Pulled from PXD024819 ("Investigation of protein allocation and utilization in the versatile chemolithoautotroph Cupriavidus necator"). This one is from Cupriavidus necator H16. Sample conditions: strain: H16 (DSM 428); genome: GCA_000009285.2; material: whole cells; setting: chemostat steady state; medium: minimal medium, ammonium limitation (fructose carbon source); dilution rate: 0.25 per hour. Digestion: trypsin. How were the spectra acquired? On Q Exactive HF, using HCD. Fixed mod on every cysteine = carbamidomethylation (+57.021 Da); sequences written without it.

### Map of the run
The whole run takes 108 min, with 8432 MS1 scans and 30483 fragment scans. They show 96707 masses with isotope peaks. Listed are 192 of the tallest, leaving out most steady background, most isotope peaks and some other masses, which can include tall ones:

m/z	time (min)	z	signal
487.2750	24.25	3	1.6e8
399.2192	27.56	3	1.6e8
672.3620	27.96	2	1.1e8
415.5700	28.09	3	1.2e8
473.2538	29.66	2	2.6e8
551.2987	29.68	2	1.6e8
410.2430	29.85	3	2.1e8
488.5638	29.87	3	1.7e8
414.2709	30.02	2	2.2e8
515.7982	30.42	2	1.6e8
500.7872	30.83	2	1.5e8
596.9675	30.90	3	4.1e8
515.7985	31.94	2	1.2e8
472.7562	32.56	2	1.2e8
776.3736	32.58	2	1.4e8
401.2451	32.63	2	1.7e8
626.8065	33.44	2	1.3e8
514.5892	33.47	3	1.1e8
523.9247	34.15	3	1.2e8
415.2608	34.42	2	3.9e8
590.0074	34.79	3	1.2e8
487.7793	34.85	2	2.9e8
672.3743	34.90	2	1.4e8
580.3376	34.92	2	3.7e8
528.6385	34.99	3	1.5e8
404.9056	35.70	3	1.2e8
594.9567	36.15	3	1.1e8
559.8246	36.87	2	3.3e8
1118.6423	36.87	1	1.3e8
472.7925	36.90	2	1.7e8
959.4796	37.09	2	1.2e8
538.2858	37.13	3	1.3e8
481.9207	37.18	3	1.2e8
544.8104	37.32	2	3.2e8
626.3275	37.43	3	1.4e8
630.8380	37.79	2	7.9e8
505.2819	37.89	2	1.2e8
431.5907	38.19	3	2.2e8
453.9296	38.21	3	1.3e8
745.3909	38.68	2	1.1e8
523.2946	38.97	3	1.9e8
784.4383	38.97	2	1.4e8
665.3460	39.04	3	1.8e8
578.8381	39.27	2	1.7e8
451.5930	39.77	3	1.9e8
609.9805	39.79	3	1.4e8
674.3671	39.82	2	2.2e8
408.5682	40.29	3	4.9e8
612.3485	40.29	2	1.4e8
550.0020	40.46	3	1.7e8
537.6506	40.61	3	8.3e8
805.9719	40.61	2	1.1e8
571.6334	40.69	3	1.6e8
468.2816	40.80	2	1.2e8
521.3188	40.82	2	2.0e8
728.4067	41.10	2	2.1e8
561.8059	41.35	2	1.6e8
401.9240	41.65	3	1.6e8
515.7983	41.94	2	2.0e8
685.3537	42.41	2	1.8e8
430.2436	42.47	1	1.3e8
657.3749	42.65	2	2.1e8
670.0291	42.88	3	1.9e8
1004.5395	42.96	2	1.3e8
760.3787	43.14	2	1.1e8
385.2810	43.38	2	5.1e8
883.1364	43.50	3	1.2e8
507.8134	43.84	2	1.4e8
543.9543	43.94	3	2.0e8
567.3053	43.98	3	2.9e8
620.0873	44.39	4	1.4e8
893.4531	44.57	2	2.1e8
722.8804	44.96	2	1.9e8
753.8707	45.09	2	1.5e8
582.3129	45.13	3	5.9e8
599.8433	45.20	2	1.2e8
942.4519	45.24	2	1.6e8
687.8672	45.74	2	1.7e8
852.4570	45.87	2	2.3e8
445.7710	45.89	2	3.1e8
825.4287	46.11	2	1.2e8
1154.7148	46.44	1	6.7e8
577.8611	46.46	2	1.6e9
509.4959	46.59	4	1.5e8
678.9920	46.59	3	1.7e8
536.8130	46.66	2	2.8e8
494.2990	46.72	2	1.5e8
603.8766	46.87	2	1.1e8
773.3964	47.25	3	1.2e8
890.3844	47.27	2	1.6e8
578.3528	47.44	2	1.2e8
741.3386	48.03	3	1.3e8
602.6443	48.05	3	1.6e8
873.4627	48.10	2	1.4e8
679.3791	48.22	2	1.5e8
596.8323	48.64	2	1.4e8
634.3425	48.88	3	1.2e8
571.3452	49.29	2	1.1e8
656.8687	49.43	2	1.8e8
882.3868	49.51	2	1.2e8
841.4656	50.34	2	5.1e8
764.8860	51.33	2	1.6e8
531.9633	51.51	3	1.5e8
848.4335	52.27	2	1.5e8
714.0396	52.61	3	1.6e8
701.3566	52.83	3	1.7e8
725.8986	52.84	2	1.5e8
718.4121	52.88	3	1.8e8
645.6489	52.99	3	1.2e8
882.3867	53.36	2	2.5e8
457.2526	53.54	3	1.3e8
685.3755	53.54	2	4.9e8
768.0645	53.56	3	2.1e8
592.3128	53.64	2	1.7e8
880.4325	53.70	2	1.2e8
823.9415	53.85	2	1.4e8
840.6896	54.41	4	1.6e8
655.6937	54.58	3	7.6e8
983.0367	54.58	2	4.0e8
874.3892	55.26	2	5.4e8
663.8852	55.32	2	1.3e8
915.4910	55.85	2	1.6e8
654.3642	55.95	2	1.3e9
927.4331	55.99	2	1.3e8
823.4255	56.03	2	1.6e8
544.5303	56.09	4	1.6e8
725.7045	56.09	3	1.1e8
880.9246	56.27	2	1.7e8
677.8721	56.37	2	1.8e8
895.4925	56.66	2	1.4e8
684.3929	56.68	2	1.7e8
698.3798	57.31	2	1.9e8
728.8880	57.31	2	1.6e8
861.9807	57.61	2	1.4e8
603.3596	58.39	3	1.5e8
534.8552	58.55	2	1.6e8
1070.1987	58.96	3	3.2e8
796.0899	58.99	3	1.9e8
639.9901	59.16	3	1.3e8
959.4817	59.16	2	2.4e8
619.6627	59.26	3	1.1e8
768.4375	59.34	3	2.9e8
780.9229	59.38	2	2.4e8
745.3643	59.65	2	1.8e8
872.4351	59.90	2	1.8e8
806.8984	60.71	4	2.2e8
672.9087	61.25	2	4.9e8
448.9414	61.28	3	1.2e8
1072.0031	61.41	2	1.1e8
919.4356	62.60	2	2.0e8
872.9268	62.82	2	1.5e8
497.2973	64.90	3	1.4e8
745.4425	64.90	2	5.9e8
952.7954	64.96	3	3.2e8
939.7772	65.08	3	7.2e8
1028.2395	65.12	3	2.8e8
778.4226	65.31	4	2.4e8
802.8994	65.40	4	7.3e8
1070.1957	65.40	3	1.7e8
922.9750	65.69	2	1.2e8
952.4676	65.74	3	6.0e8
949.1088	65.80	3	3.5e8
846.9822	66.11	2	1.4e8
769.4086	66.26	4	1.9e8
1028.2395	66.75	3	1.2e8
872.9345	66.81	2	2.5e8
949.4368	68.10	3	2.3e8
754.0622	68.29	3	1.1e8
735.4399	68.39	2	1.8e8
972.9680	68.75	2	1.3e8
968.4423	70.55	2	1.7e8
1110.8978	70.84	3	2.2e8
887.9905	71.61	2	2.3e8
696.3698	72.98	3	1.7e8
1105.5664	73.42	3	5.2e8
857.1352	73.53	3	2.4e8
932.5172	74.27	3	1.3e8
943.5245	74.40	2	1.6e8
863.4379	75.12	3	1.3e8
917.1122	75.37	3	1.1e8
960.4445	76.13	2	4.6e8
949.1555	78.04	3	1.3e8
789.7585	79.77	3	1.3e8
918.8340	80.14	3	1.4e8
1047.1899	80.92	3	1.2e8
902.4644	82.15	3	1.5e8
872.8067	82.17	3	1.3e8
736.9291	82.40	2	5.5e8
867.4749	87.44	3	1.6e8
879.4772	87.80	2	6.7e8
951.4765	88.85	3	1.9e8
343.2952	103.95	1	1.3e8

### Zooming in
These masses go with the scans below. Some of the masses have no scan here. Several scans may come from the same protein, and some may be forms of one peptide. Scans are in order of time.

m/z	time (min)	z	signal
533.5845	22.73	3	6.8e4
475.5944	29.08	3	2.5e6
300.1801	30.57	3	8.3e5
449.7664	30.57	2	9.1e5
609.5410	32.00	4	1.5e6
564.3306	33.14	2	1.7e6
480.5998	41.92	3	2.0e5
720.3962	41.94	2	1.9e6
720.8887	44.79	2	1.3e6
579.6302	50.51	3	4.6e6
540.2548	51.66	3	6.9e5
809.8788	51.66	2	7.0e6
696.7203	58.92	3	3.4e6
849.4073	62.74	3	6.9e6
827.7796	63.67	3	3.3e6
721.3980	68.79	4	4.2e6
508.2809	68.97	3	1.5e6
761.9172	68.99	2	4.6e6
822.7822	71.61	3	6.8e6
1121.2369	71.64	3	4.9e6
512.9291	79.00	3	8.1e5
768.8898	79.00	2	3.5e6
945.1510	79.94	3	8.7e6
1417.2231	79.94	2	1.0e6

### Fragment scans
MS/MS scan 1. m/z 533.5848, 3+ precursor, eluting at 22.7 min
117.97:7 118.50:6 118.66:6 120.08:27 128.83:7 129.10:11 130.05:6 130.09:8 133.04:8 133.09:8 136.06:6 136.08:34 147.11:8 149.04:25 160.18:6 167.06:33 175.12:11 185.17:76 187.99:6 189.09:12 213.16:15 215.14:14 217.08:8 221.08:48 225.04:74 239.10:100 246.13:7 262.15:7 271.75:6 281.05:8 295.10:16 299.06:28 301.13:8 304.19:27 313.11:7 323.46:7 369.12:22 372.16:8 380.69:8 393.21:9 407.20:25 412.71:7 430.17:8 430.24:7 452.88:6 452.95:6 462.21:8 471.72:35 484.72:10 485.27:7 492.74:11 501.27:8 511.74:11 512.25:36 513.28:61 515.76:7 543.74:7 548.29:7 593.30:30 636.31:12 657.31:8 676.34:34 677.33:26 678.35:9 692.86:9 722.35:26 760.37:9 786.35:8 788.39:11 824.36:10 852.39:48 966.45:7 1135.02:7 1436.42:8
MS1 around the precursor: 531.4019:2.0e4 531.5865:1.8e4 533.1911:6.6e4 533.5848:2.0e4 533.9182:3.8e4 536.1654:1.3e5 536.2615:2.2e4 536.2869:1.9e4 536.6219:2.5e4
Peak annotations: 136.08: immonium Y, 175.12: y(1), 407.20: b(7)²⁺, 430.24: y(4)-CH4SO, 462.21: y(7)²⁺, 471.72: b(8)²⁺, 511.74: y(8)-CH4SO²⁺, 512.25: p-CH4SO³⁺, 513.28: b(5), 543.74: y(8)²⁺, 593.30: y(5)-CH4SO, 657.31: y(5), 676.34: b(6), 722.35: y(6)-CH4SO, 786.35: y(6)
Proposed sequence: RAGLDYHEYATM(ox)R (90%)
Protein: tRNA (cytidine(34)-2'-O)-methyltransferase (trmL, Q0KET2)

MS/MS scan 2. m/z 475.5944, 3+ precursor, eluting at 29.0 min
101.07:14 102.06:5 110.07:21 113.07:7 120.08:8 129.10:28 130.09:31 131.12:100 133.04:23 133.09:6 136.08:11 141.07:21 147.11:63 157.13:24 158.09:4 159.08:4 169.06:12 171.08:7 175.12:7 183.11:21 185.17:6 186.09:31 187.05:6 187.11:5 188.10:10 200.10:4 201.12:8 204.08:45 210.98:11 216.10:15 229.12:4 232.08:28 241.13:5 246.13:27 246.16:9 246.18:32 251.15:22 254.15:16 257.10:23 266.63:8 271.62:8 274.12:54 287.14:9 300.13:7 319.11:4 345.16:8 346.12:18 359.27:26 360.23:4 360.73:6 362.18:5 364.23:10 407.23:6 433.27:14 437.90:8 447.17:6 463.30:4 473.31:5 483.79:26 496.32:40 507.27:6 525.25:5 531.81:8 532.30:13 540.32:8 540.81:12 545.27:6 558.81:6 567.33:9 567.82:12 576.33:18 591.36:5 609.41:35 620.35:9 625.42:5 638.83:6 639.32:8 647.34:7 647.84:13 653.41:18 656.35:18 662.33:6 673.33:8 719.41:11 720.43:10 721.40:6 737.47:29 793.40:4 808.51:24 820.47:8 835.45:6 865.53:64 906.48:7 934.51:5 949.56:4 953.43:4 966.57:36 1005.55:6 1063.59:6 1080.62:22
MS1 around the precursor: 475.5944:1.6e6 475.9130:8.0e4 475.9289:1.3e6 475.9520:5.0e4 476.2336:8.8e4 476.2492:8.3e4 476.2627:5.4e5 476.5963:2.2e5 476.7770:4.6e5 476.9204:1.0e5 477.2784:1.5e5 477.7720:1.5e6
Peak annotations: 101.07: immonium Q, 110.07: immonium H, 129.10: y(1)-H2O, 130.09: y(1)-NH3, 133.04: immonium C(cam), 141.07: internal TG-H2O, 147.11: y(1), 158.09: internal AN-CO, 159.08: internal TG, 186.09: internal AN, 188.10: internal NT-CO, 200.10: internal AQ, 204.08: internal CA-CO, 216.10: internal NT, 232.08: internal CA, 246.13: a(2), 246.18: y(2), 251.15: internal LH, 274.12: b(2), 287.14: internal ANT, 345.16: b(3), 346.12: internal CAN, 359.27: y(3), 360.73: y(6)-NH3²⁺, 364.23: internal LHL, 433.27: y(8)²⁺, 437.90: y(12)³⁺, 447.17: internal CANT, 463.30: internal LHLV, 483.79: y(9)²⁺, 496.32: y(4), 525.25: b(10)-NH3²⁺, 531.81: y(10)-H2O²⁺, 532.30: y(10)-NH3²⁺, 540.81: y(10)²⁺, 567.33: y(11)-H2O²⁺, 567.82: y(11)-H2O²⁺ iso1, 576.33: y(11)²⁺, 609.41: y(5), 647.34: y(12)-H2O²⁺, 647.84: y(12)-NH3²⁺, 656.35: y(12)²⁺, 737.47: y(6), 808.51: y(7), 865.53: y(8), 966.57: y(9), 1063.59: y(10)-NH3, 1080.62: y(10)
Proposed sequence: LCANTGAQLHLVK (99%)
Protein: tRNA (cytidine(34)-2'-O)-methyltransferase (trmL, Q0KET2)

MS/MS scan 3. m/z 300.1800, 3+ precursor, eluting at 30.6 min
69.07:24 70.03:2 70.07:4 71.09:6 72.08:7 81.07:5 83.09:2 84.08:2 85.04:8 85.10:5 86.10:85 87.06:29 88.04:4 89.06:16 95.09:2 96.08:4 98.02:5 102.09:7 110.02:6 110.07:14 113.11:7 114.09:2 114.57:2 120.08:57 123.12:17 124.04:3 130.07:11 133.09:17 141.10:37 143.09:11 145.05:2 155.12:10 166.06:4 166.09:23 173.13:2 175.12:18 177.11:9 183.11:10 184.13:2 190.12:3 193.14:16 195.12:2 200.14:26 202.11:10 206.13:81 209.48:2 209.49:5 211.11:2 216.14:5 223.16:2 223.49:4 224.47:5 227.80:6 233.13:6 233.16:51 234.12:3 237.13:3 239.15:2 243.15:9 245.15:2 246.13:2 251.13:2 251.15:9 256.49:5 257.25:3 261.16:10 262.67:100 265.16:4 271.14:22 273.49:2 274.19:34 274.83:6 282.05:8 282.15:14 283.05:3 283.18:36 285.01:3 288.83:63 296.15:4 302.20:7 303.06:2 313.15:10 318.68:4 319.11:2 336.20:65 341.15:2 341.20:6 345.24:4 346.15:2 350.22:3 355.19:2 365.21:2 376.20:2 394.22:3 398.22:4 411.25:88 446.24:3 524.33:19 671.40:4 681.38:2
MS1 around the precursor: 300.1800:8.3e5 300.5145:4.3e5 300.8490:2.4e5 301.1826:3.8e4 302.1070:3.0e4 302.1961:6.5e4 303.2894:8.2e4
Peak annotations: 72.08: immonium V, 86.10: immonium L/I, 87.06: a(1), 110.07: immonium H, 120.08: immonium F, 175.12: y(1), 200.14: a(2), 206.13: y(3)²⁺, 211.11: b(2)-NH3, 223.16: internal IH-CO, 224.47: y(5)³⁺, 233.16: internal IF-CO, 237.13: internal HV, 251.15: internal IH, 261.16: internal IF, 262.67: y(4)²⁺, 274.19: y(2), 336.20: y(5)²⁺, 350.22: internal IHV, 394.22: y(3)-NH3, 398.22: internal FIH, 411.25: y(3), 524.33: y(4), 671.40: y(5)
Proposed sequence: NIFIHVR (99%)
Protein: GntR family transcriptional regulator (H16_B1718, Q0K0H1)

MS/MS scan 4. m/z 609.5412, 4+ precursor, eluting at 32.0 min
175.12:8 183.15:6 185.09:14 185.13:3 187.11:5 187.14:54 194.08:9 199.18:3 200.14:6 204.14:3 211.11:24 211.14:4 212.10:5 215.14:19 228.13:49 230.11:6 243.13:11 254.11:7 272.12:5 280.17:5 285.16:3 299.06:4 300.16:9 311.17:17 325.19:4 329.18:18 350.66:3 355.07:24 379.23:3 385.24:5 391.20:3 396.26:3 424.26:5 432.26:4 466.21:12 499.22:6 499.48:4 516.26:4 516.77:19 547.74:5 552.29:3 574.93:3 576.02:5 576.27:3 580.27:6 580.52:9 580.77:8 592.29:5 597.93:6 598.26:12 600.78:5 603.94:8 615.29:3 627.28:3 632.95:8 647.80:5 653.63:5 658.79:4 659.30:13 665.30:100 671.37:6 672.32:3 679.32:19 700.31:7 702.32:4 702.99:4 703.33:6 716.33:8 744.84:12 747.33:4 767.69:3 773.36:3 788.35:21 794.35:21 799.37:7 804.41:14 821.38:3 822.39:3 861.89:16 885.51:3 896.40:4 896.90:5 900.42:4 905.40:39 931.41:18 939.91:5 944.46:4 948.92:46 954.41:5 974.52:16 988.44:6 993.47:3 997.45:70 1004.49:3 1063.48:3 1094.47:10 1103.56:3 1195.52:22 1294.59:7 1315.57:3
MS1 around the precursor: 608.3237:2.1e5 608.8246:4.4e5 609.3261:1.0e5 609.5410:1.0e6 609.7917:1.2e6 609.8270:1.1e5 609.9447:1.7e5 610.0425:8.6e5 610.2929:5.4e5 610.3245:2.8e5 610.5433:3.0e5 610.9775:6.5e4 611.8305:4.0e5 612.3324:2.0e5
Peak annotations: 175.12: y(1), 183.15: internal LP-CO, 185.09: internal PS, 187.14: internal TL-CO, 200.14: a(2), 211.11: b(2)-NH3, 211.14: internal LP, 212.10: internal QT-H2O, 215.14: internal TL, 228.13: b(2), 230.11: internal QT, 254.11: internal PSS-H2O, 272.12: internal PSS, 311.17: b(3)-H2O, 329.18: b(3), 424.26: b(4)-H2O, 432.26: y(4), 466.21: y(8)²⁺, 547.74: y(9)²⁺, 574.93: y(15)³⁺, 592.29: y(5), 598.26: y(10)²⁺, 603.94: y(16)³⁺, 615.29: b(17)³⁺, 632.95: y(17)³⁺, 647.80: y(11)²⁺, 665.30: y(18)³⁺, 679.32: y(6), 702.99: y(19)³⁺, 703.33: y(19)³⁺ iso1, 716.33: y(12)²⁺, 744.84: y(13)²⁺, 788.35: y(14)²⁺, 794.35: y(7), 861.89: y(15)²⁺, 896.40: y(16)-H2O²⁺, 896.90: y(16)-H2O²⁺ iso1, 905.40: y(16)²⁺, 931.41: y(8), 939.91: y(17)-H2O²⁺, 948.92: y(17)²⁺, 988.44: y(18)-H2O²⁺, 997.45: y(18)²⁺, 1094.47: y(9), 1195.52: y(10), 1294.59: y(11)
Proposed sequence: VQTLPSSFSGHVTYHDSCSGLR (99%)
Protein: (Fe-S)-binding protein (H16_A1390, Q0KBU5)
Another precursor seems to contribute: IEGITAEAEVGK, 2+, precursor 608.82. Ions: 204.14: y(2), 243.13: b(2), 300.16: b(3), 804.41: y(8), 974.52: y(10), 1103.56: y(11)

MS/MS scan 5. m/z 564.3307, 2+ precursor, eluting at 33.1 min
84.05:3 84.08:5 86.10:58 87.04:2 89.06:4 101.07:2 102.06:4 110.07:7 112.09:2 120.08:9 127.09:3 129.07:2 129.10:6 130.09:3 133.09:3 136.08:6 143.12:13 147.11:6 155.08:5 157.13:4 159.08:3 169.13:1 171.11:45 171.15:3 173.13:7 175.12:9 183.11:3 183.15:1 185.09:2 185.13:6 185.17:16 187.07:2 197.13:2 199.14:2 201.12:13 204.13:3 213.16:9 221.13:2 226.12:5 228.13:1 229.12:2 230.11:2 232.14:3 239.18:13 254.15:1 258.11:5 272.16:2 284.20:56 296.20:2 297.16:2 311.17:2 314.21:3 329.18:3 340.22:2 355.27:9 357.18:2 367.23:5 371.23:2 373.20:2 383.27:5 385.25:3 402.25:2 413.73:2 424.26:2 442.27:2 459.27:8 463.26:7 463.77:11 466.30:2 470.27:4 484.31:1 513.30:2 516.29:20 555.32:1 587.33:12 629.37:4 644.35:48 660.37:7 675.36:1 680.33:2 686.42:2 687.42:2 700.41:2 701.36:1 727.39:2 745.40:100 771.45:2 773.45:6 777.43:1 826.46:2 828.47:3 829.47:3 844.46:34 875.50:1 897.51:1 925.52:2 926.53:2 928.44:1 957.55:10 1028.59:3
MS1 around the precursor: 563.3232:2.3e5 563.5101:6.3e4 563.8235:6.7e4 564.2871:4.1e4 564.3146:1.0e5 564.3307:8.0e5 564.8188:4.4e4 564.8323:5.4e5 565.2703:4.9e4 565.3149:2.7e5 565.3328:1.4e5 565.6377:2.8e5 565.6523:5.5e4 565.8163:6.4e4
Peak annotations: 86.10: immonium L/I, 101.07: internal GA-CO, 112.09: immonium R-NH3, 129.07: internal GA, 143.12: a(2), 157.13: internal AL-CO, 159.08: internal TG, 171.11: b(2), 173.13: internal VT-CO, 175.12: y(1), 183.11: internal VT-H2O, 185.13: internal AL, 185.17: internal LV-CO, 201.12: internal VT, 213.16: internal LV, 228.13: internal GGI, 230.11: internal TGA, 232.14: y(2), 284.20: b(3), 296.20: internal LVT-H2O, 314.21: internal LVT, 329.18: internal VTGA, 355.27: a(4), 371.23: internal LVTG, 373.20: y(9)²⁺, 383.27: b(4), 385.25: internal ALVT, 402.25: y(4), 413.73: y(10)-H2O²⁺, 459.27: y(5), 466.30: b(5)-H2O, 470.27: y(11)-H2O²⁺, 484.31: b(5), 516.29: y(6), 555.32: p-H2O²⁺, 587.33: y(7), 644.35: y(8), 727.39: y(9)-H2O, 745.40: y(9), 826.46: y(10)-H2O, 844.46: y(10), 957.55: y(11), 1028.59: y(12)
Proposed sequence: VALVTGAGGGIGR (99%)
Protein: SDR family NAD(P)-dependent oxidoreductase (H16_B0687, Q0K3E0)

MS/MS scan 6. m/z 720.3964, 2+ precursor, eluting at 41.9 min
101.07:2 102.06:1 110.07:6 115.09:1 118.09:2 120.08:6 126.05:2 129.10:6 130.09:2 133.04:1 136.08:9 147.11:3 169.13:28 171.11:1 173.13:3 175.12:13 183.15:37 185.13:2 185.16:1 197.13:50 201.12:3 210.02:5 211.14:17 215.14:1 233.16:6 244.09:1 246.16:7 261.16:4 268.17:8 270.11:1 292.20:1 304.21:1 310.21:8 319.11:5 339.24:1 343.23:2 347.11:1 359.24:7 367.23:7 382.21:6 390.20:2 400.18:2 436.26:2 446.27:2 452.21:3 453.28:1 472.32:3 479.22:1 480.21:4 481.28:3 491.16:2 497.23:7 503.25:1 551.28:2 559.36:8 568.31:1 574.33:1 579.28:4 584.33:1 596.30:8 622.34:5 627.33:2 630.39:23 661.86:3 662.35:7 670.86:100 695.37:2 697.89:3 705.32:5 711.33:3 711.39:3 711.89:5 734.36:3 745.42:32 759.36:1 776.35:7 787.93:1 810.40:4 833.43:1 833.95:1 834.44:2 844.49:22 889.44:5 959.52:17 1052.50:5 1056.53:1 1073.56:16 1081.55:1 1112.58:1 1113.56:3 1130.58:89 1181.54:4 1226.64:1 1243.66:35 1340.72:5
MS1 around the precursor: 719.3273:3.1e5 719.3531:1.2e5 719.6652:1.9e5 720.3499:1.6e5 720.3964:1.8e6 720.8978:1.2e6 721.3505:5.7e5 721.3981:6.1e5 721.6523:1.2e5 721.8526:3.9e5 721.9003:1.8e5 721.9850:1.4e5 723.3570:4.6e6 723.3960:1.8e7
Peak annotations: 169.13: a(2), 171.11: internal IG, 173.13: internal SI-CO, 175.12: y(1), 183.15: internal PI-CO, 185.13: internal IA, 197.13: b(2), 201.12: internal SI, 211.14: internal PI, 246.16: y(2), 268.17: internal PIG, 292.20: b(3)-H2O, 310.21: b(3), 339.24: a(4), 359.24: y(3), 367.23: b(4), 382.21: internal PIGN, 400.18: internal IGND, 453.28: a(5), 472.32: y(4), 481.28: b(5), 497.23: internal PIGND, 559.36: y(5), 568.31: a(6), 579.28: b(6)-NH3, 596.30: b(6), 622.34: y(12)²⁺, 630.39: y(6), 661.86: y(13)-H2O²⁺, 662.35: y(13)-NH3²⁺, 670.86: y(13)²⁺, 695.37: b(7), 711.39: p-H2O²⁺, 711.89: p-NH3²⁺, 745.42: y(7), 810.40: b(8), 844.49: y(8), 959.52: y(9), 1056.53: y(10)-NH3, 1073.56: y(10), 1081.55: b(11), 1112.58: y(11)-H2O, 1113.56: y(11)-NH3, 1130.58: y(11), 1226.64: y(12)-NH3, 1243.66: y(12), 1340.72: y(13)
Proposed sequence: VPIGNDVDASIIAR (99%)
Protein: ATP-dependent zinc metalloprotease FtsH (ftsH, Q0K8Y5)
Another precursor seems to contribute: FLEYLASDEAQR, 2+, precursor 721.35. Ions: 261.16: b(2), 390.20: b(3), 503.25: y(4), 705.32: y(6), 776.35: y(7), 889.44: y(8), 1052.50: y(9), 1181.54: y(10)

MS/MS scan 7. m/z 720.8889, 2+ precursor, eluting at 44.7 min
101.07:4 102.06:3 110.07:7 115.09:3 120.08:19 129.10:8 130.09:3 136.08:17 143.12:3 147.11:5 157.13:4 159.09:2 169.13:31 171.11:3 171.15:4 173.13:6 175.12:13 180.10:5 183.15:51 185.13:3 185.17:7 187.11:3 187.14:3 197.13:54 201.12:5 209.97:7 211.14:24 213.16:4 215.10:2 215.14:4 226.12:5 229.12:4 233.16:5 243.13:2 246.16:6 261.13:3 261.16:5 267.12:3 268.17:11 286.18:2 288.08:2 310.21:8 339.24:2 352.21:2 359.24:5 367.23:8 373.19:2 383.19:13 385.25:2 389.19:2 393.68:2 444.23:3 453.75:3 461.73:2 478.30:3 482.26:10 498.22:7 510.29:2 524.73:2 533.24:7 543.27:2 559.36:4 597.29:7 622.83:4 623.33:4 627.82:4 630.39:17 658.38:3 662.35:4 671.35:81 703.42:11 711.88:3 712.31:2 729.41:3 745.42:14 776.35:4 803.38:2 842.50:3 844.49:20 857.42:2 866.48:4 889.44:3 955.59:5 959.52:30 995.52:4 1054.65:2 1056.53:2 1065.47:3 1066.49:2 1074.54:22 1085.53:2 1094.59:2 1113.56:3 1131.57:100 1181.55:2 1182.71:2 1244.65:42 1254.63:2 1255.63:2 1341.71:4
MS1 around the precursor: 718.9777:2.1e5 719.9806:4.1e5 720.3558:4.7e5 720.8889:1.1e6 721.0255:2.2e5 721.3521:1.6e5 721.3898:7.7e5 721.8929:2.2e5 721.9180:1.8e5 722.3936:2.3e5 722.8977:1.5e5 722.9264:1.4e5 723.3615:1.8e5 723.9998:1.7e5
Compared with scan 6, the neutral mass is about 0.99 Da heavier. The peaks in common include that scan's y(1), y(2), y(3), y(5), y(6), y(7), y(8) and y(9). Shifted by that mass: scan 6's b(5) to 482.26, b(6) to 597.29, y(10) to 1074.54, y(11) to 1131.57, y(12) to 1244.65.
Peak annotations: 143.12: internal IG-CO, 157.13: internal IA-CO, 169.13: a(2), 171.11: internal IG, 173.13: internal SI-CO, 175.12: y(1), 183.15: internal PI-CO, 185.13: internal IA, 187.11: internal DV-CO, 197.13: b(2), 201.12: internal SI, 211.14: internal PI, 215.10: internal DV, 246.16: y(2), 268.17: internal PIG, 288.08: internal GN(deam)D, 310.21: b(3), 339.24: a(4), 359.24: y(3), 367.23: b(4), 383.19: internal PIGN(deam), 385.25: internal ASII, 482.26: b(5), 498.22: internal PIGN(deam)D, 559.36: y(5), 597.29: b(6), 622.83: y(12)²⁺, 623.33: y(12)²⁺ iso1, 630.39: y(6), 662.35: y(13)-H2O²⁺, 671.35: y(13)²⁺, 711.88: p-H2O²⁺, 745.42: y(7), 844.49: y(8), 959.52: y(9), 1056.53: y(10)-H2O, 1074.54: y(10), 1113.56: y(11)-H2O, 1131.57: y(11), 1244.65: y(12), 1341.71: y(13)
Proposed sequence: VPIGN(deam)DVDASIIAR (99%)
Protein: ATP-dependent zinc metalloprotease FtsH (ftsH, Q0K8Y5)

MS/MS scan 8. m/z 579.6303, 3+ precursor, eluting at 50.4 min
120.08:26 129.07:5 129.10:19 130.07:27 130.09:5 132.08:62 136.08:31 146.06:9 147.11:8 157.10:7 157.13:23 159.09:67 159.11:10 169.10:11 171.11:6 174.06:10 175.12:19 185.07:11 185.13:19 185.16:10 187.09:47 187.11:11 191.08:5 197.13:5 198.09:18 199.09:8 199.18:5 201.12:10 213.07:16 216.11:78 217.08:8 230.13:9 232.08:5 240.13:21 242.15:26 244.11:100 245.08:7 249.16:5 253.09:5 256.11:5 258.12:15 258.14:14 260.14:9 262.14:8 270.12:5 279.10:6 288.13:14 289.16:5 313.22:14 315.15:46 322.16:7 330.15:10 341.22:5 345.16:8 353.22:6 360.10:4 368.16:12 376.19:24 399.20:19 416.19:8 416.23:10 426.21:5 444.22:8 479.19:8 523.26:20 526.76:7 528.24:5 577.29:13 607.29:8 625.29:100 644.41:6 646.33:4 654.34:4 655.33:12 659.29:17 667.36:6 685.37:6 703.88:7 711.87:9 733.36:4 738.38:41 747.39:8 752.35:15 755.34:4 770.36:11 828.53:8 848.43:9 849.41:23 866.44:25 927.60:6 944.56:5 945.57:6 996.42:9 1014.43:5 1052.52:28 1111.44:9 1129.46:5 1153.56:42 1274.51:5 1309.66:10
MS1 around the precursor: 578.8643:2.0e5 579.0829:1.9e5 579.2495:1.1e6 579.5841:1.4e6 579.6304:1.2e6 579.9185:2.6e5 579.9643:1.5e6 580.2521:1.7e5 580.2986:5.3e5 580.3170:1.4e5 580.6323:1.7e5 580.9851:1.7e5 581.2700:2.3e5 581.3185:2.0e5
Peak annotations: 129.10: y(1)-H2O, 130.09: y(1)-NH3, 147.11: y(1), 157.10: internal GV, 157.13: internal AL-CO, 159.09: immonium W, 171.11: internal LG, 185.13: internal AL, 201.12: internal VT, 216.11: a(2), 230.13: internal WA-CO, 240.13: internal GVT-H2O, 242.15: internal QL, 244.11: b(2), 253.09: internal HD, 256.11: y(4)-NH3²⁺, 258.12: internal WA, 258.14: internal GVT, 260.14: internal TW-CO, 262.14: y(2), 270.12: internal TW-H2O, 288.13: internal TW, 315.15: b(3), 341.22: internal ALGV, 399.20: y(3), 416.19: internal TWQ, 444.22: internal GVTW, 479.19: internal PEHD, 526.76: y(8)²⁺, 528.24: y(4), 577.29: y(9)²⁺, 607.29: y(5)-H2O, 625.29: y(5), 646.33: y(11)-H2O²⁺, 655.33: y(11)²⁺, 667.36: b(7)-H2O, 685.37: b(7), 711.87: y(12)²⁺, 738.38: y(6), 747.39: y(13)²⁺, 848.43: y(7)-H2O, 849.41: y(7)-NH3, 866.44: y(7), 1052.52: y(8), 1153.56: y(9), 1309.66: y(11)
Proposed sequence: GWALGVTWQLPEHDK (99%)
Protein: ATP-dependent zinc metalloprotease FtsH (ftsH, Q0K8Y5)

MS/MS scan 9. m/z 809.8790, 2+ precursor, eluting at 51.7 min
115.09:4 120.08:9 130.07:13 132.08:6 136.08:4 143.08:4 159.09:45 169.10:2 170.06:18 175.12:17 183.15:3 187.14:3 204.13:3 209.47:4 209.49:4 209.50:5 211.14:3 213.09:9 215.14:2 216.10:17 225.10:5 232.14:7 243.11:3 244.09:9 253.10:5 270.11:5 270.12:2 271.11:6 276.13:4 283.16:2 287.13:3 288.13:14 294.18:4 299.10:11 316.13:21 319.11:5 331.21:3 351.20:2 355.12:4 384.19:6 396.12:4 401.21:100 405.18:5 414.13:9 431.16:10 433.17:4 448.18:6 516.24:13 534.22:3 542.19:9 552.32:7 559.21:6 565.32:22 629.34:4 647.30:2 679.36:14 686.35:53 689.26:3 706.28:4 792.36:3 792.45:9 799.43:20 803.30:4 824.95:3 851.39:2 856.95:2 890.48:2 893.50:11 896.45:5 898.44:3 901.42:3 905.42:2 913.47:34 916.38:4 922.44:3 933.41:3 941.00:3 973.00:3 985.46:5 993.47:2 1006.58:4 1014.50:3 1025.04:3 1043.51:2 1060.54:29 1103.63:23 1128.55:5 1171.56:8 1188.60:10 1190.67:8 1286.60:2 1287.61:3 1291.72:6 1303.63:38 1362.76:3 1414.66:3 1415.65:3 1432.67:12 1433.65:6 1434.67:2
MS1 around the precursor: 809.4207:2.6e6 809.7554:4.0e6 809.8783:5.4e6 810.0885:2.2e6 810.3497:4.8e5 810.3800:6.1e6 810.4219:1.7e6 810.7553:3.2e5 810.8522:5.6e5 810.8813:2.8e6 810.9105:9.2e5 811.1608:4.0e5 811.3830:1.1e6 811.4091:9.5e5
Peak annotations: 120.08: immonium F, 159.09: immonium W, 175.12: y(1), 213.09: internal DP, 244.09: internal DQ, 276.13: internal QF, 287.13: y(2)-NH3, 288.13: a(2), 316.13: b(2), 384.19: y(3)-NH3, 401.21: y(3), 431.16: b(3), 516.24: y(4), 542.19: b(4)-NH3, 559.21: b(4), 686.35: y(6), 689.26: b(5)-NH3, 706.28: b(5), 799.43: y(7), 803.30: b(6)-NH3, 896.45: y(8)-NH3, 905.42: a(7), 913.47: y(8), 916.38: b(7)-NH3, 933.41: b(7), 1043.51: y(9)-NH3, 1060.54: y(9), 1188.60: y(10), 1286.60: y(11)-NH3, 1287.61: y(11)-NH3 iso1, 1303.63: y(11), 1414.66: y(12)-H2O, 1415.65: y(12)-NH3, 1432.67: y(12)
Proposed sequence: WEDQFNLGLDPER (99%)
Protein: Phosphomethylpyrimidine synthase (thiC, Q0KF34)
Another precursor seems to contribute: AAPDGYTLGFAATSPLTLNPHVGR, 3+, precursor 809.42. Ions: 143.08: b(2), 232.14: y(2), 331.21: y(3), 565.32: y(5), 679.36: y(6), 792.45: y(7), 893.50: y(8), 993.47: b(10), 1006.58: y(9), 1103.63: y(10), 1190.67: y(11), 1291.72: y(12), 1362.76: y(13)

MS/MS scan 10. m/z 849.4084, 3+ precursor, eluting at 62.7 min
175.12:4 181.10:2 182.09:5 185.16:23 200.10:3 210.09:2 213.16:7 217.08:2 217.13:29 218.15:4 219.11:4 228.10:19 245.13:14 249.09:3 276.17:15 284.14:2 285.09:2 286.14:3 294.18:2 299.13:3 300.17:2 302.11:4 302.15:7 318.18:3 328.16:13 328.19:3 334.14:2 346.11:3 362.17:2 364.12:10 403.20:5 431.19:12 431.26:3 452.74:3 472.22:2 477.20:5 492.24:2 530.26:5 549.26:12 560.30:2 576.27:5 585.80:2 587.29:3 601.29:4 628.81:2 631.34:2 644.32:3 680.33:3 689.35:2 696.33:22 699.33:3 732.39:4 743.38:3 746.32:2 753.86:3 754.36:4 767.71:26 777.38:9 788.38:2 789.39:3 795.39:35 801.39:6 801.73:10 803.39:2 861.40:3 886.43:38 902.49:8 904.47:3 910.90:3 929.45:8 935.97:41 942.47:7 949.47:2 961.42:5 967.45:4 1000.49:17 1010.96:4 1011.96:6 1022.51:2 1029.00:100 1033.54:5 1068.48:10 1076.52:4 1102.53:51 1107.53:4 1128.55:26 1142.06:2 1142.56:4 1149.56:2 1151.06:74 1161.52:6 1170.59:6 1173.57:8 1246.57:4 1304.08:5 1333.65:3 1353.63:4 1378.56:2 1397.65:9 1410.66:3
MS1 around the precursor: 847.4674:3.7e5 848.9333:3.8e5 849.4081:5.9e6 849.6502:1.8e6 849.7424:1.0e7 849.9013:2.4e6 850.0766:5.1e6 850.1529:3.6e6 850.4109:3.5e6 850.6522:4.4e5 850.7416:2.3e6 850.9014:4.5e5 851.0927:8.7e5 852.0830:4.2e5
Peak annotations: 175.12: y(1), 217.08: internal SE, 217.13: internal PF-CO, 219.11: internal AF, 228.10: b(3)-H2O, 245.13: internal PF, 276.17: y(2), 286.14: internal STP, 302.11: internal DW, 302.15: internal PFG, 318.18: internal VAF, 334.14: internal FGE, 403.20: internal TPFG, 431.19: internal PFGE, 472.22: b(5)-H2O, 492.24: y(4), 530.26: internal PFGEV, 549.26: y(5), 601.29: internal PFGEVA, 696.33: y(6), 699.33: y(12)²⁺, 767.71: y(20)³⁺, 777.38: y(13)²⁺, 801.39: y(21)³⁺, 801.73: y(21)³⁺ iso1, 886.43: y(15)²⁺, 935.97: y(16)²⁺, 942.47: y(8), 1000.49: y(17)²⁺, 1029.00: y(18)²⁺, 1102.53: y(19)²⁺, 1128.55: y(9), 1142.06: y(20)-H2O²⁺, 1142.56: y(20)-H2O²⁺ iso1, 1149.56: b(11), 1151.06: y(20)²⁺, 1397.65: y(12)
Proposed sequence: GSTPFGEVAFRPGDWFVFGSETR (99%)
Protein: tRNA (cytidine(34)-2'-O)-methyltransferase (trmL, Q0KET2)

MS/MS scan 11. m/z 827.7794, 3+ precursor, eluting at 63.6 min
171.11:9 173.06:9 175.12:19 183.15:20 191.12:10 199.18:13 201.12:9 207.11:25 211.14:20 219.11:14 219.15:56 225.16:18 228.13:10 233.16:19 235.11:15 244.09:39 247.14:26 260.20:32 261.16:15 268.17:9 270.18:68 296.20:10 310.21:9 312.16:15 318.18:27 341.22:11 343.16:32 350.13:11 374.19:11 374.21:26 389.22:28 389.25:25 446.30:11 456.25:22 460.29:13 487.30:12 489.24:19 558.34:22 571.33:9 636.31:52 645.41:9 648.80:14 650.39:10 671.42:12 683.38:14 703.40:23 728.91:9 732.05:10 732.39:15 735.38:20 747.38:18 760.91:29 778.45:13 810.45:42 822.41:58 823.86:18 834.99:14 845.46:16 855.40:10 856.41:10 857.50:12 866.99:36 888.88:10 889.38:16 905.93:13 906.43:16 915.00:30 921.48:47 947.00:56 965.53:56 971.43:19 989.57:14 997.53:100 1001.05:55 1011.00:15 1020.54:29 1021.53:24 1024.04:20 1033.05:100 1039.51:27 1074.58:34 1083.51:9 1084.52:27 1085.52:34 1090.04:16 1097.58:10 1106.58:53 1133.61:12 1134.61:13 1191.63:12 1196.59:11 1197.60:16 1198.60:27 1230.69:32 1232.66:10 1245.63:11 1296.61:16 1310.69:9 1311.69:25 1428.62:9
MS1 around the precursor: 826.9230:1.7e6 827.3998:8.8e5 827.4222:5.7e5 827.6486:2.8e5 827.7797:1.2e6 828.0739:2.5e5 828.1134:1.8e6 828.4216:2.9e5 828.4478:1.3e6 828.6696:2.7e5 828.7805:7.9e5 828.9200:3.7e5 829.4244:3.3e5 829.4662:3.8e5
Peak annotations: 260.20: y(2), 270.18: b(3), 318.18: internal GLF, 389.22: internal GLFA, 446.30: y(4), 571.33: b(6)-H2O, 650.39: y(6), 703.40: y(12)²⁺, 728.91: y(13)-CH4SO²⁺, 760.91: y(13)²⁺, 778.45: y(14)-CH4SO²⁺, 810.45: y(14)²⁺, 834.99: y(15)-CH4SO²⁺, 866.99: y(15)²⁺, 915.00: y(16)-CH4SO²⁺, 947.00: y(16)²⁺, 965.53: y(17)-CH4SO²⁺, 989.57: y(9), 997.53: y(17)²⁺, 1001.05: y(18)-CH4SO²⁺, 1024.04: y(18)-H2O²⁺, 1033.05: y(18)²⁺, 1074.58: y(19)-CH4SO²⁺, 1097.58: y(19)-H2O²⁺, 1106.58: y(19)²⁺, 1191.63: y(21)²⁺
Proposed sequence: VGLFATCLVDLM(ox)RPEIGFSVLK (99%)
Protein: (Fe-S)-binding protein (H16_A1390, Q0KBU5)

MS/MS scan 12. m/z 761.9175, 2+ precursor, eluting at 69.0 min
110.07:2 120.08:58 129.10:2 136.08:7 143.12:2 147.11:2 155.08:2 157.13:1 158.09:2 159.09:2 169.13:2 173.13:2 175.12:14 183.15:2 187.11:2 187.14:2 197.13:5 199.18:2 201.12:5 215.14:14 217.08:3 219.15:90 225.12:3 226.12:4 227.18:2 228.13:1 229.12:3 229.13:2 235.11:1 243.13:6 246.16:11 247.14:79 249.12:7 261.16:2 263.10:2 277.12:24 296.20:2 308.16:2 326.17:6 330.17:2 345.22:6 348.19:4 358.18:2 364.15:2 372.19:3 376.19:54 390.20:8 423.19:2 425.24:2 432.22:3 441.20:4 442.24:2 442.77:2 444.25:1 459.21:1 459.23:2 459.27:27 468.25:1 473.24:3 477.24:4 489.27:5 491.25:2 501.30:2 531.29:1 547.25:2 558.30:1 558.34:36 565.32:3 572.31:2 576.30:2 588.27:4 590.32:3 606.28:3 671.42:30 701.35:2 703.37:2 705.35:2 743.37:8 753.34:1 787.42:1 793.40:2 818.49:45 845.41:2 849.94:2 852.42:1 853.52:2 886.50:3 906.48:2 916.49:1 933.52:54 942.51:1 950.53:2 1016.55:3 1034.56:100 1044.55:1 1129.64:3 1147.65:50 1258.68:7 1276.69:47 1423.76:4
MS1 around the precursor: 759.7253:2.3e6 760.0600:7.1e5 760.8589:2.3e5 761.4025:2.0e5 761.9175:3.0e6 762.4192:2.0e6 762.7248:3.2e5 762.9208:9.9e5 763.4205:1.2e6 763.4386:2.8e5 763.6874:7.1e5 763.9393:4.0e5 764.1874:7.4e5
Peak annotations: 120.08: immonium F, 158.09: y(1)-NH3, 175.12: y(1), 187.14: internal LT-CO, 197.13: internal LT-H2O, 215.14: internal LT, 217.08: internal TD, 219.15: a(2), 225.12: internal EL-H2O, 235.11: internal DF-CO, 243.13: internal EL, 246.16: y(2), 247.14: b(2), 249.12: internal FE-CO, 261.16: internal FL, 263.10: internal DF, 277.12: internal FE, 330.17: internal LTD, 345.22: y(3), 348.19: a(3), 358.18: b(3)-H2O, 364.15: internal TDF, 376.19: b(3), 390.20: internal FEL, 442.24: y(4)-NH3, 459.21: internal ELTD, 459.27: y(4), 477.24: internal LTDF, 489.27: b(4), 491.25: internal FELT, 558.34: y(5), 565.32: y(10)-H2O²⁺, 572.31: b(5)-H2O, 590.32: b(5), 671.42: y(6), 703.37: y(12)-H2O²⁺, 705.35: b(6), 818.49: y(7), 852.42: b(7), 916.49: y(8)-NH3, 933.52: y(8), 1016.55: y(9)-H2O, 1034.56: y(9), 1129.64: y(10)-H2O, 1147.65: y(10), 1258.68: y(11)-H2O, 1276.69: y(11), 1423.76: y(12)
Proposed sequence: VFELTDFLVNVAR (99%)
Protein: (Fe-S)-binding protein (H16_A1390, Q0KBU5)

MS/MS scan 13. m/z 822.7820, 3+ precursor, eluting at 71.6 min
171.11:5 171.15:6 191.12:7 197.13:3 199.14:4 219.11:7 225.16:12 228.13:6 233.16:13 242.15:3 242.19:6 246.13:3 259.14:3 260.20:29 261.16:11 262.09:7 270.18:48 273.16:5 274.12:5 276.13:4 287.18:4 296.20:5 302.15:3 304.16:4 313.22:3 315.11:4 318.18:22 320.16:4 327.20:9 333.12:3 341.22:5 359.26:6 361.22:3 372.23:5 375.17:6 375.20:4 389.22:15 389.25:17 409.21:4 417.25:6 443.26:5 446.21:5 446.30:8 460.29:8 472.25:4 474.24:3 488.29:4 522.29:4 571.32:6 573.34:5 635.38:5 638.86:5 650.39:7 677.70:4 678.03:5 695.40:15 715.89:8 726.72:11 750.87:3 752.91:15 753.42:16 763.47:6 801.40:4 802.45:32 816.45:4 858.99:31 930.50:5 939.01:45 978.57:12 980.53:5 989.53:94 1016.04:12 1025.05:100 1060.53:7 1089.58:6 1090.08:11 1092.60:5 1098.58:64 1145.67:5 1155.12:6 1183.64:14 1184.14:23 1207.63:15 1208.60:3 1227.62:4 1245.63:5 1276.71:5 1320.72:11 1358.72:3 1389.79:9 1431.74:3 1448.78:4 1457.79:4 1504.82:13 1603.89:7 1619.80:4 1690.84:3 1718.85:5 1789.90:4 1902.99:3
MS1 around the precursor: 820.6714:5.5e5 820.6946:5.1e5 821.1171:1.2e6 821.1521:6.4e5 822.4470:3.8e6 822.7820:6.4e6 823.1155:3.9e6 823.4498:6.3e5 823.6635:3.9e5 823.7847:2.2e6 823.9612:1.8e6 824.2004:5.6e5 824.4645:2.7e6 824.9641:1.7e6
Peak annotations: 171.11: internal GL, 191.12: internal FA-CO, 219.11: internal FA, 233.16: internal LF-CO, 242.19: a(3), 246.13: internal CL-CO, 260.20: y(2), 261.16: internal LF, 262.09: internal TC, 270.18: b(3), 274.12: internal CL, 302.15: internal FAT-H2O, 315.11: internal ATC-H2O, 318.18: internal GLF, 320.16: internal FAT, 333.12: internal ATC, 359.26: y(3), 375.17: internal TCL, 389.22: internal GLFA, 389.25: a(4), 417.25: b(4), 446.21: internal ATCL, 446.30: y(4), 460.29: a(5), 474.24: internal TCLV, 488.29: b(5), 571.32: b(6)-H2O, 573.34: y(10)²⁺, 638.86: y(11)²⁺, 650.39: y(6), 695.40: y(12)²⁺, 752.91: y(13)²⁺, 753.42: y(13)²⁺ iso1, 763.47: y(7), 802.45: y(14)²⁺, 816.45: p-H2O³⁺, 858.99: y(15)²⁺, 930.50: y(16)-NH3²⁺, 939.01: y(16)²⁺, 980.53: y(17)-H2O²⁺, 989.53: y(17)²⁺, 1016.04: y(18)-H2O²⁺, 1025.05: y(18)²⁺, 1089.58: y(19)-H2O²⁺, 1090.08: y(19)-NH3²⁺, 1098.58: y(19)²⁺, 1145.67: y(10), 1155.12: y(20)²⁺, 1183.64: y(21)²⁺, 1184.14: y(21)²⁺ iso1, 1276.71: y(11), 1389.79: y(12), 1504.82: y(13), 1603.89: y(14)
Proposed sequence: VGLFATCLVDLMRPEIGFSVLK with an M+1 precursor (99%)
Protein: (Fe-S)-binding protein (H16_A1390, Q0KBU5)

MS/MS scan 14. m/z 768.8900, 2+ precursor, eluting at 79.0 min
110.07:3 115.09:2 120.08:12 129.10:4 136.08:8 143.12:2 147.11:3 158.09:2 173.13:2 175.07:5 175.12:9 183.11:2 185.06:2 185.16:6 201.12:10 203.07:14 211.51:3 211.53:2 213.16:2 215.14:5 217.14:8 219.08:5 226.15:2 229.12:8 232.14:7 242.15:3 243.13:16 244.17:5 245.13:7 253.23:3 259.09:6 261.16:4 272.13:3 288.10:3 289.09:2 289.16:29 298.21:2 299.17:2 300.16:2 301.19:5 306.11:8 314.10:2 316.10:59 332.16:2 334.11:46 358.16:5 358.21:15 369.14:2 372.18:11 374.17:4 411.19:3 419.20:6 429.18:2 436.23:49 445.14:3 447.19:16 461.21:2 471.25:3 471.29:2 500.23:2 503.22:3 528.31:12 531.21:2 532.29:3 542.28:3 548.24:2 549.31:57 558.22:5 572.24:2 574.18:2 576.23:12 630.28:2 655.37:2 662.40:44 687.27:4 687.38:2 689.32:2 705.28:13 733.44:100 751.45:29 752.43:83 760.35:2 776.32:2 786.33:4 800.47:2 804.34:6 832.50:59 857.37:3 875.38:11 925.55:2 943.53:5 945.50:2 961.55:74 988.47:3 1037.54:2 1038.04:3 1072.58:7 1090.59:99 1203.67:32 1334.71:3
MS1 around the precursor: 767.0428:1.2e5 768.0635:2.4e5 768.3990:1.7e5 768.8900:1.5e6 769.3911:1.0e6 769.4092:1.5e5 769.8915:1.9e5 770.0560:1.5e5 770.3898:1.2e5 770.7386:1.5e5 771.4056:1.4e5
Peak annotations: 120.08: immonium F, 158.09: y(1)-NH3, 175.07: a(2), 175.12: y(1), 185.06: b(2)-H2O, 201.12: internal EV-CO, 203.07: b(2), 215.14: internal LE-CO, 217.14: internal ML-CO, 219.08: internal SM, 229.12: internal EV, 232.14: y(2), 243.13: internal LE, 245.13: internal ML, 259.09: internal EE, 272.13: y(3)-NH3, 289.16: y(3), 298.21: internal AIL, 300.16: internal EVA, 306.11: a(3), 316.10: b(3)-H2O, 332.16: internal SML, 334.11: b(3), 358.16: internal EEV, 372.18: internal LEE, 374.17: internal MLE, 419.20: y(4)-NH3, 429.18: b(4)-H2O, 436.23: y(4), 447.19: b(4), 461.21: internal SMLE, 471.25: internal LEEV, 503.22: internal MLEE, 532.29: y(5)-NH3, 548.24: a(5), 549.31: y(5), 558.22: b(5)-H2O, 576.23: b(5), 662.40: y(6), 687.27: b(6)-H2O, 705.28: b(6), 733.44: y(7), 786.33: b(7)-H2O, 804.34: b(7), 832.50: y(8), 857.37: b(8)-H2O, 875.38: b(8), 943.53: y(9)-H2O, 961.55: y(9), 988.47: b(9), 1072.58: y(10)-H2O, 1090.59: y(10), 1203.67: y(11), 1334.71: y(12)
Proposed sequence: DSMLEEVAILFGGR (99%)
Protein: ATP-dependent zinc metalloprotease FtsH (ftsH, Q0K8Y5)

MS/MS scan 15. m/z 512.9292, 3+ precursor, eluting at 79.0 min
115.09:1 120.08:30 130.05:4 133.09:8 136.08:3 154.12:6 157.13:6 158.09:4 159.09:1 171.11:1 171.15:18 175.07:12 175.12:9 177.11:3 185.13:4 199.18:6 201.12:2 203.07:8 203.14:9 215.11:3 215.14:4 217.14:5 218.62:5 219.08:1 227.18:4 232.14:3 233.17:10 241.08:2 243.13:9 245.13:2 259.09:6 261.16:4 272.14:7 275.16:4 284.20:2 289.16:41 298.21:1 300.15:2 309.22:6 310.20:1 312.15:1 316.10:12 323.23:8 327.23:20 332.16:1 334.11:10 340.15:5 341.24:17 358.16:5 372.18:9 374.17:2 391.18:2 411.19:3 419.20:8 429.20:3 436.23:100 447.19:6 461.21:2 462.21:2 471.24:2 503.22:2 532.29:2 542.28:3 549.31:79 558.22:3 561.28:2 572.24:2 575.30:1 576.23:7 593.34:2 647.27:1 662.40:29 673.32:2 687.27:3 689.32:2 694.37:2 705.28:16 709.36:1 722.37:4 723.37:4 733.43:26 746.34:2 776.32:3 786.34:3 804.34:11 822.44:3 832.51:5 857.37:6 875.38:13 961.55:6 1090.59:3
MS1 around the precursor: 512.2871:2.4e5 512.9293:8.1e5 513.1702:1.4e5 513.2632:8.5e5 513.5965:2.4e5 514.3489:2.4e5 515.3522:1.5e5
The same neutral mass as scan 14, at another charge and at about the same time. The peaks in common include scan 14's y(3), y(4), y(5), y(6), y(7), y(8), y(9) and y(10).
Peak annotations: 120.08: immonium F, 157.13: internal AI-CO, 158.09: y(1)-NH3, 171.11: internal VA, 175.07: a(2), 175.12: y(1), 185.13: internal AI, 199.18: internal IL-CO, 203.07: b(2), 215.11: y(2)-NH3, 215.14: internal LE-CO, 217.14: internal ML-CO, 218.62: y(4)²⁺, 219.08: internal SM, 227.18: internal IL, 232.14: y(2), 233.17: internal LF-CO, 241.08: internal EE-H2O, 243.13: internal LE, 245.13: internal ML, 259.09: internal EE, 261.16: internal LF, 272.14: y(3)-NH3, 275.16: y(5)²⁺, 284.20: internal VAI, 289.16: y(3), 298.21: internal AIL, 300.15: internal EVA, 316.10: b(3)-H2O, 332.16: internal SML, 334.11: b(3), 340.15: internal EEV-H2O, 358.16: internal EEV, 372.18: internal LEE, 374.17: internal MLE, 419.20: y(4)-NH3, 429.20: internal EEVA, 436.23: y(4), 447.19: b(4), 461.21: internal SMLE, 471.24: internal LEEV, 503.22: internal MLEE, 532.29: y(5)-NH3, 549.31: y(5), 558.22: b(5)-H2O, 576.23: b(5), 593.34: y(11)-H2O²⁺, 662.40: y(6), 687.27: b(6)-H2O, 705.28: b(6), 733.43: y(7), 786.34: b(7)-H2O, 804.34: b(7), 832.51: y(8), 857.37: b(8)-H2O, 875.38: b(8), 961.55: y(9), 1090.59: y(10)
Proposed sequence: DSMLEEVAILFGGR (99%)
Protein: ATP-dependent zinc metalloprotease FtsH (ftsH, Q0K8Y5)

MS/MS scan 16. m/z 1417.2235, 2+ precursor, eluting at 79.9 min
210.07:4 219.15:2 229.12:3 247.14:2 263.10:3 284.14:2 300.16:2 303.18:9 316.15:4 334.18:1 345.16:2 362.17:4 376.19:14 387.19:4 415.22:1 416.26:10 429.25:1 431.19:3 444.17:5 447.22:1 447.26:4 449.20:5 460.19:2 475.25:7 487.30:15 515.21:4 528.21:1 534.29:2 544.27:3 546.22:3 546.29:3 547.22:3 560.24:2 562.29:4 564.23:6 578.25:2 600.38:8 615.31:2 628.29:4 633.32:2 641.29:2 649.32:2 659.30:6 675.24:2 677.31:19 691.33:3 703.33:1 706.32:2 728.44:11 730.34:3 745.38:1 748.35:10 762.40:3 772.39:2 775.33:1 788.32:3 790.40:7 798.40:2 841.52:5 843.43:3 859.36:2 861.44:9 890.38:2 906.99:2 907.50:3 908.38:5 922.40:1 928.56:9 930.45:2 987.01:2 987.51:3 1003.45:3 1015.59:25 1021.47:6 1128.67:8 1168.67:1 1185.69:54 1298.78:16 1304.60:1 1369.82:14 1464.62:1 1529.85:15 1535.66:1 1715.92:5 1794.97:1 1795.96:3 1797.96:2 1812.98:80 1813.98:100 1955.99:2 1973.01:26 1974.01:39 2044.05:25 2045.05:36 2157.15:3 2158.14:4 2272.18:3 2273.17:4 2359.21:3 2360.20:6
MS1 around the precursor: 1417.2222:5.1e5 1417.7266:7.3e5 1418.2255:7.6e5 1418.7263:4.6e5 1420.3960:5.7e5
Peak annotations: 219.15: internal FV-CO, 229.12: b(2), 247.14: internal FV, 263.10: internal DF, 284.14: internal PW, 300.16: internal DIA, 303.18: y(2), 316.15: internal SDI, 334.18: internal FVS, 345.16: internal IAC, 362.17: internal DFV, 376.19: b(3), 387.19: internal SDIA, 415.22: internal VSDI, 416.26: y(3), 444.17: internal CPW, 447.26: a(4), 449.20: internal DFVS, 460.19: internal DIAC, 475.25: b(4), 487.30: y(4), 515.21: internal ACPW, 534.29: a(5), 544.27: b(5)-H2O, 562.29: b(5), 600.38: y(5), 628.29: internal PWCAI, 649.32: a(6), 659.30: b(6)-H2O, 677.31: b(6), 728.44: y(6), 762.40: a(7), 772.39: b(7)-H2O, 790.40: b(7), 841.52: y(7), 843.43: b(8)-H2O, 861.44: b(8), 906.99: y(16)²⁺, 907.50: y(16)²⁺ iso1, 928.56: y(8), 987.01: y(17)²⁺, 987.51: y(17)²⁺ iso1, 1003.45: b(9)-H2O, 1015.59: y(9), 1021.47: b(9), 1128.67: y(10), 1168.67: y(11)-NH3, 1185.69: y(11), 1298.78: y(12), 1304.60: b(11), 1369.82: y(13), 1464.62: b(12), 1529.85: y(14), 1535.66: b(13), 1715.92: y(15), 1794.97: y(16)-H2O, 1795.96: y(16)-NH3, 1812.98: y(16), 1813.98: y(16) iso1, 1955.99: y(17)-NH3, 1973.01: y(17), 1974.01: y(17) iso1, 2044.05: y(18), 2045.05: y(18) iso1, 2157.15: y(19), 2158.14: y(19) iso1, 2359.21: y(21), 2360.20: y(21) iso1
Proposed sequence: IDFVSDIACPWCAIGLSSLQLALQR (99%)
Protein: DsbA family oxidoreductase (frnE, Q0JYS0)

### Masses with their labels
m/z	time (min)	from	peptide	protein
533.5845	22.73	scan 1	RAGLDYHEYATM(ox)R	trmL
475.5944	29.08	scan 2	LCANTGAQLHLVK	trmL
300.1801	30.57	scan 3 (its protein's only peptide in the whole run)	NIFIHVR	GntR family transcriptional regulator (Q0K0H1) (rests on one peptide)
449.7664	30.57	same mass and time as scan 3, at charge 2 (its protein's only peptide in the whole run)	NIFIHVR	GntR family transcriptional regulator (Q0K0H1) (rests on one peptide)
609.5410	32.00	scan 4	VQTLPSSFSGHVTYHDSCSGLR	(Fe-S)-binding protein (Q0KBU5)
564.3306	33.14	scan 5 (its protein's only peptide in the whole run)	VALVTGAGGGIGR	SDR family NAD(P)-dependent oxidoreductase (Q0K3E0) (rests on one peptide)
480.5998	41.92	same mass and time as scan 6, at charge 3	VPIGNDVDASIIAR	ftsH
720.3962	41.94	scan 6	VPIGNDVDASIIAR	ftsH
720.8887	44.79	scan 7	VPIGN(deam)DVDASIIAR	ftsH
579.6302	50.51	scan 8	GWALGVTWQLPEHDK	ftsH
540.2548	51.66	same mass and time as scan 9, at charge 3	WEDQFNLGLDPER	thiC
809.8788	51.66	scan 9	WEDQFNLGLDPER	thiC
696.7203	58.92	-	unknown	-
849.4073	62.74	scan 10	GSTPFGEVAFRPGDWFVFGSETR	trmL
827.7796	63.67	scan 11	VGLFATCLVDLM(ox)RPEIGFSVLK	(Fe-S)-binding protein (Q0KBU5)
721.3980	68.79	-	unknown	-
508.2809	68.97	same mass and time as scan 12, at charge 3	VFELTDFLVNVAR	(Fe-S)-binding protein (Q0KBU5)
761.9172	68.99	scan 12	VFELTDFLVNVAR	(Fe-S)-binding protein (Q0KBU5)
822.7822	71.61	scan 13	VGLFATCLVDLMRPEIGFSVLK with an M+1 precursor	(Fe-S)-binding protein (Q0KBU5)
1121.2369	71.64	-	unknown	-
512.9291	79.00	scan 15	DSMLEEVAILFGGR	ftsH
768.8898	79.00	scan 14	DSMLEEVAILFGGR	ftsH
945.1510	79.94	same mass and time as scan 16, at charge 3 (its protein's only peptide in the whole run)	IDFVSDIACPWCAIGLSSLQLALQR	frnE (rests on one peptide)
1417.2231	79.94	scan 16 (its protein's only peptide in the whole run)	IDFVSDIACPWCAIGLSSLQLALQR	frnE (rests on one peptide)

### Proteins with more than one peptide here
- Scans 1, 2 and 10: 3 peptides of tRNA (cytidine(34)-2'-O)-methyltransferase (trmL, Q0KET2). These scans cover residues 21-33, 46-58 and 84-106 of its 156 residues.
- Scans 4, 11, 12 and 13: 3 peptides of (Fe-S)-binding protein (H16_A1390, Q0KBU5). These scans cover residues 3-24 and 108-142 of its 241 residues.
- Scans 6, 7, 8, 14 and 15: 3 peptides of ATP-dependent zinc metalloprotease FtsH (ftsH, Q0K8Y5). These scans cover residues 340-353, 442-456 and 462-475 of its 627 residues.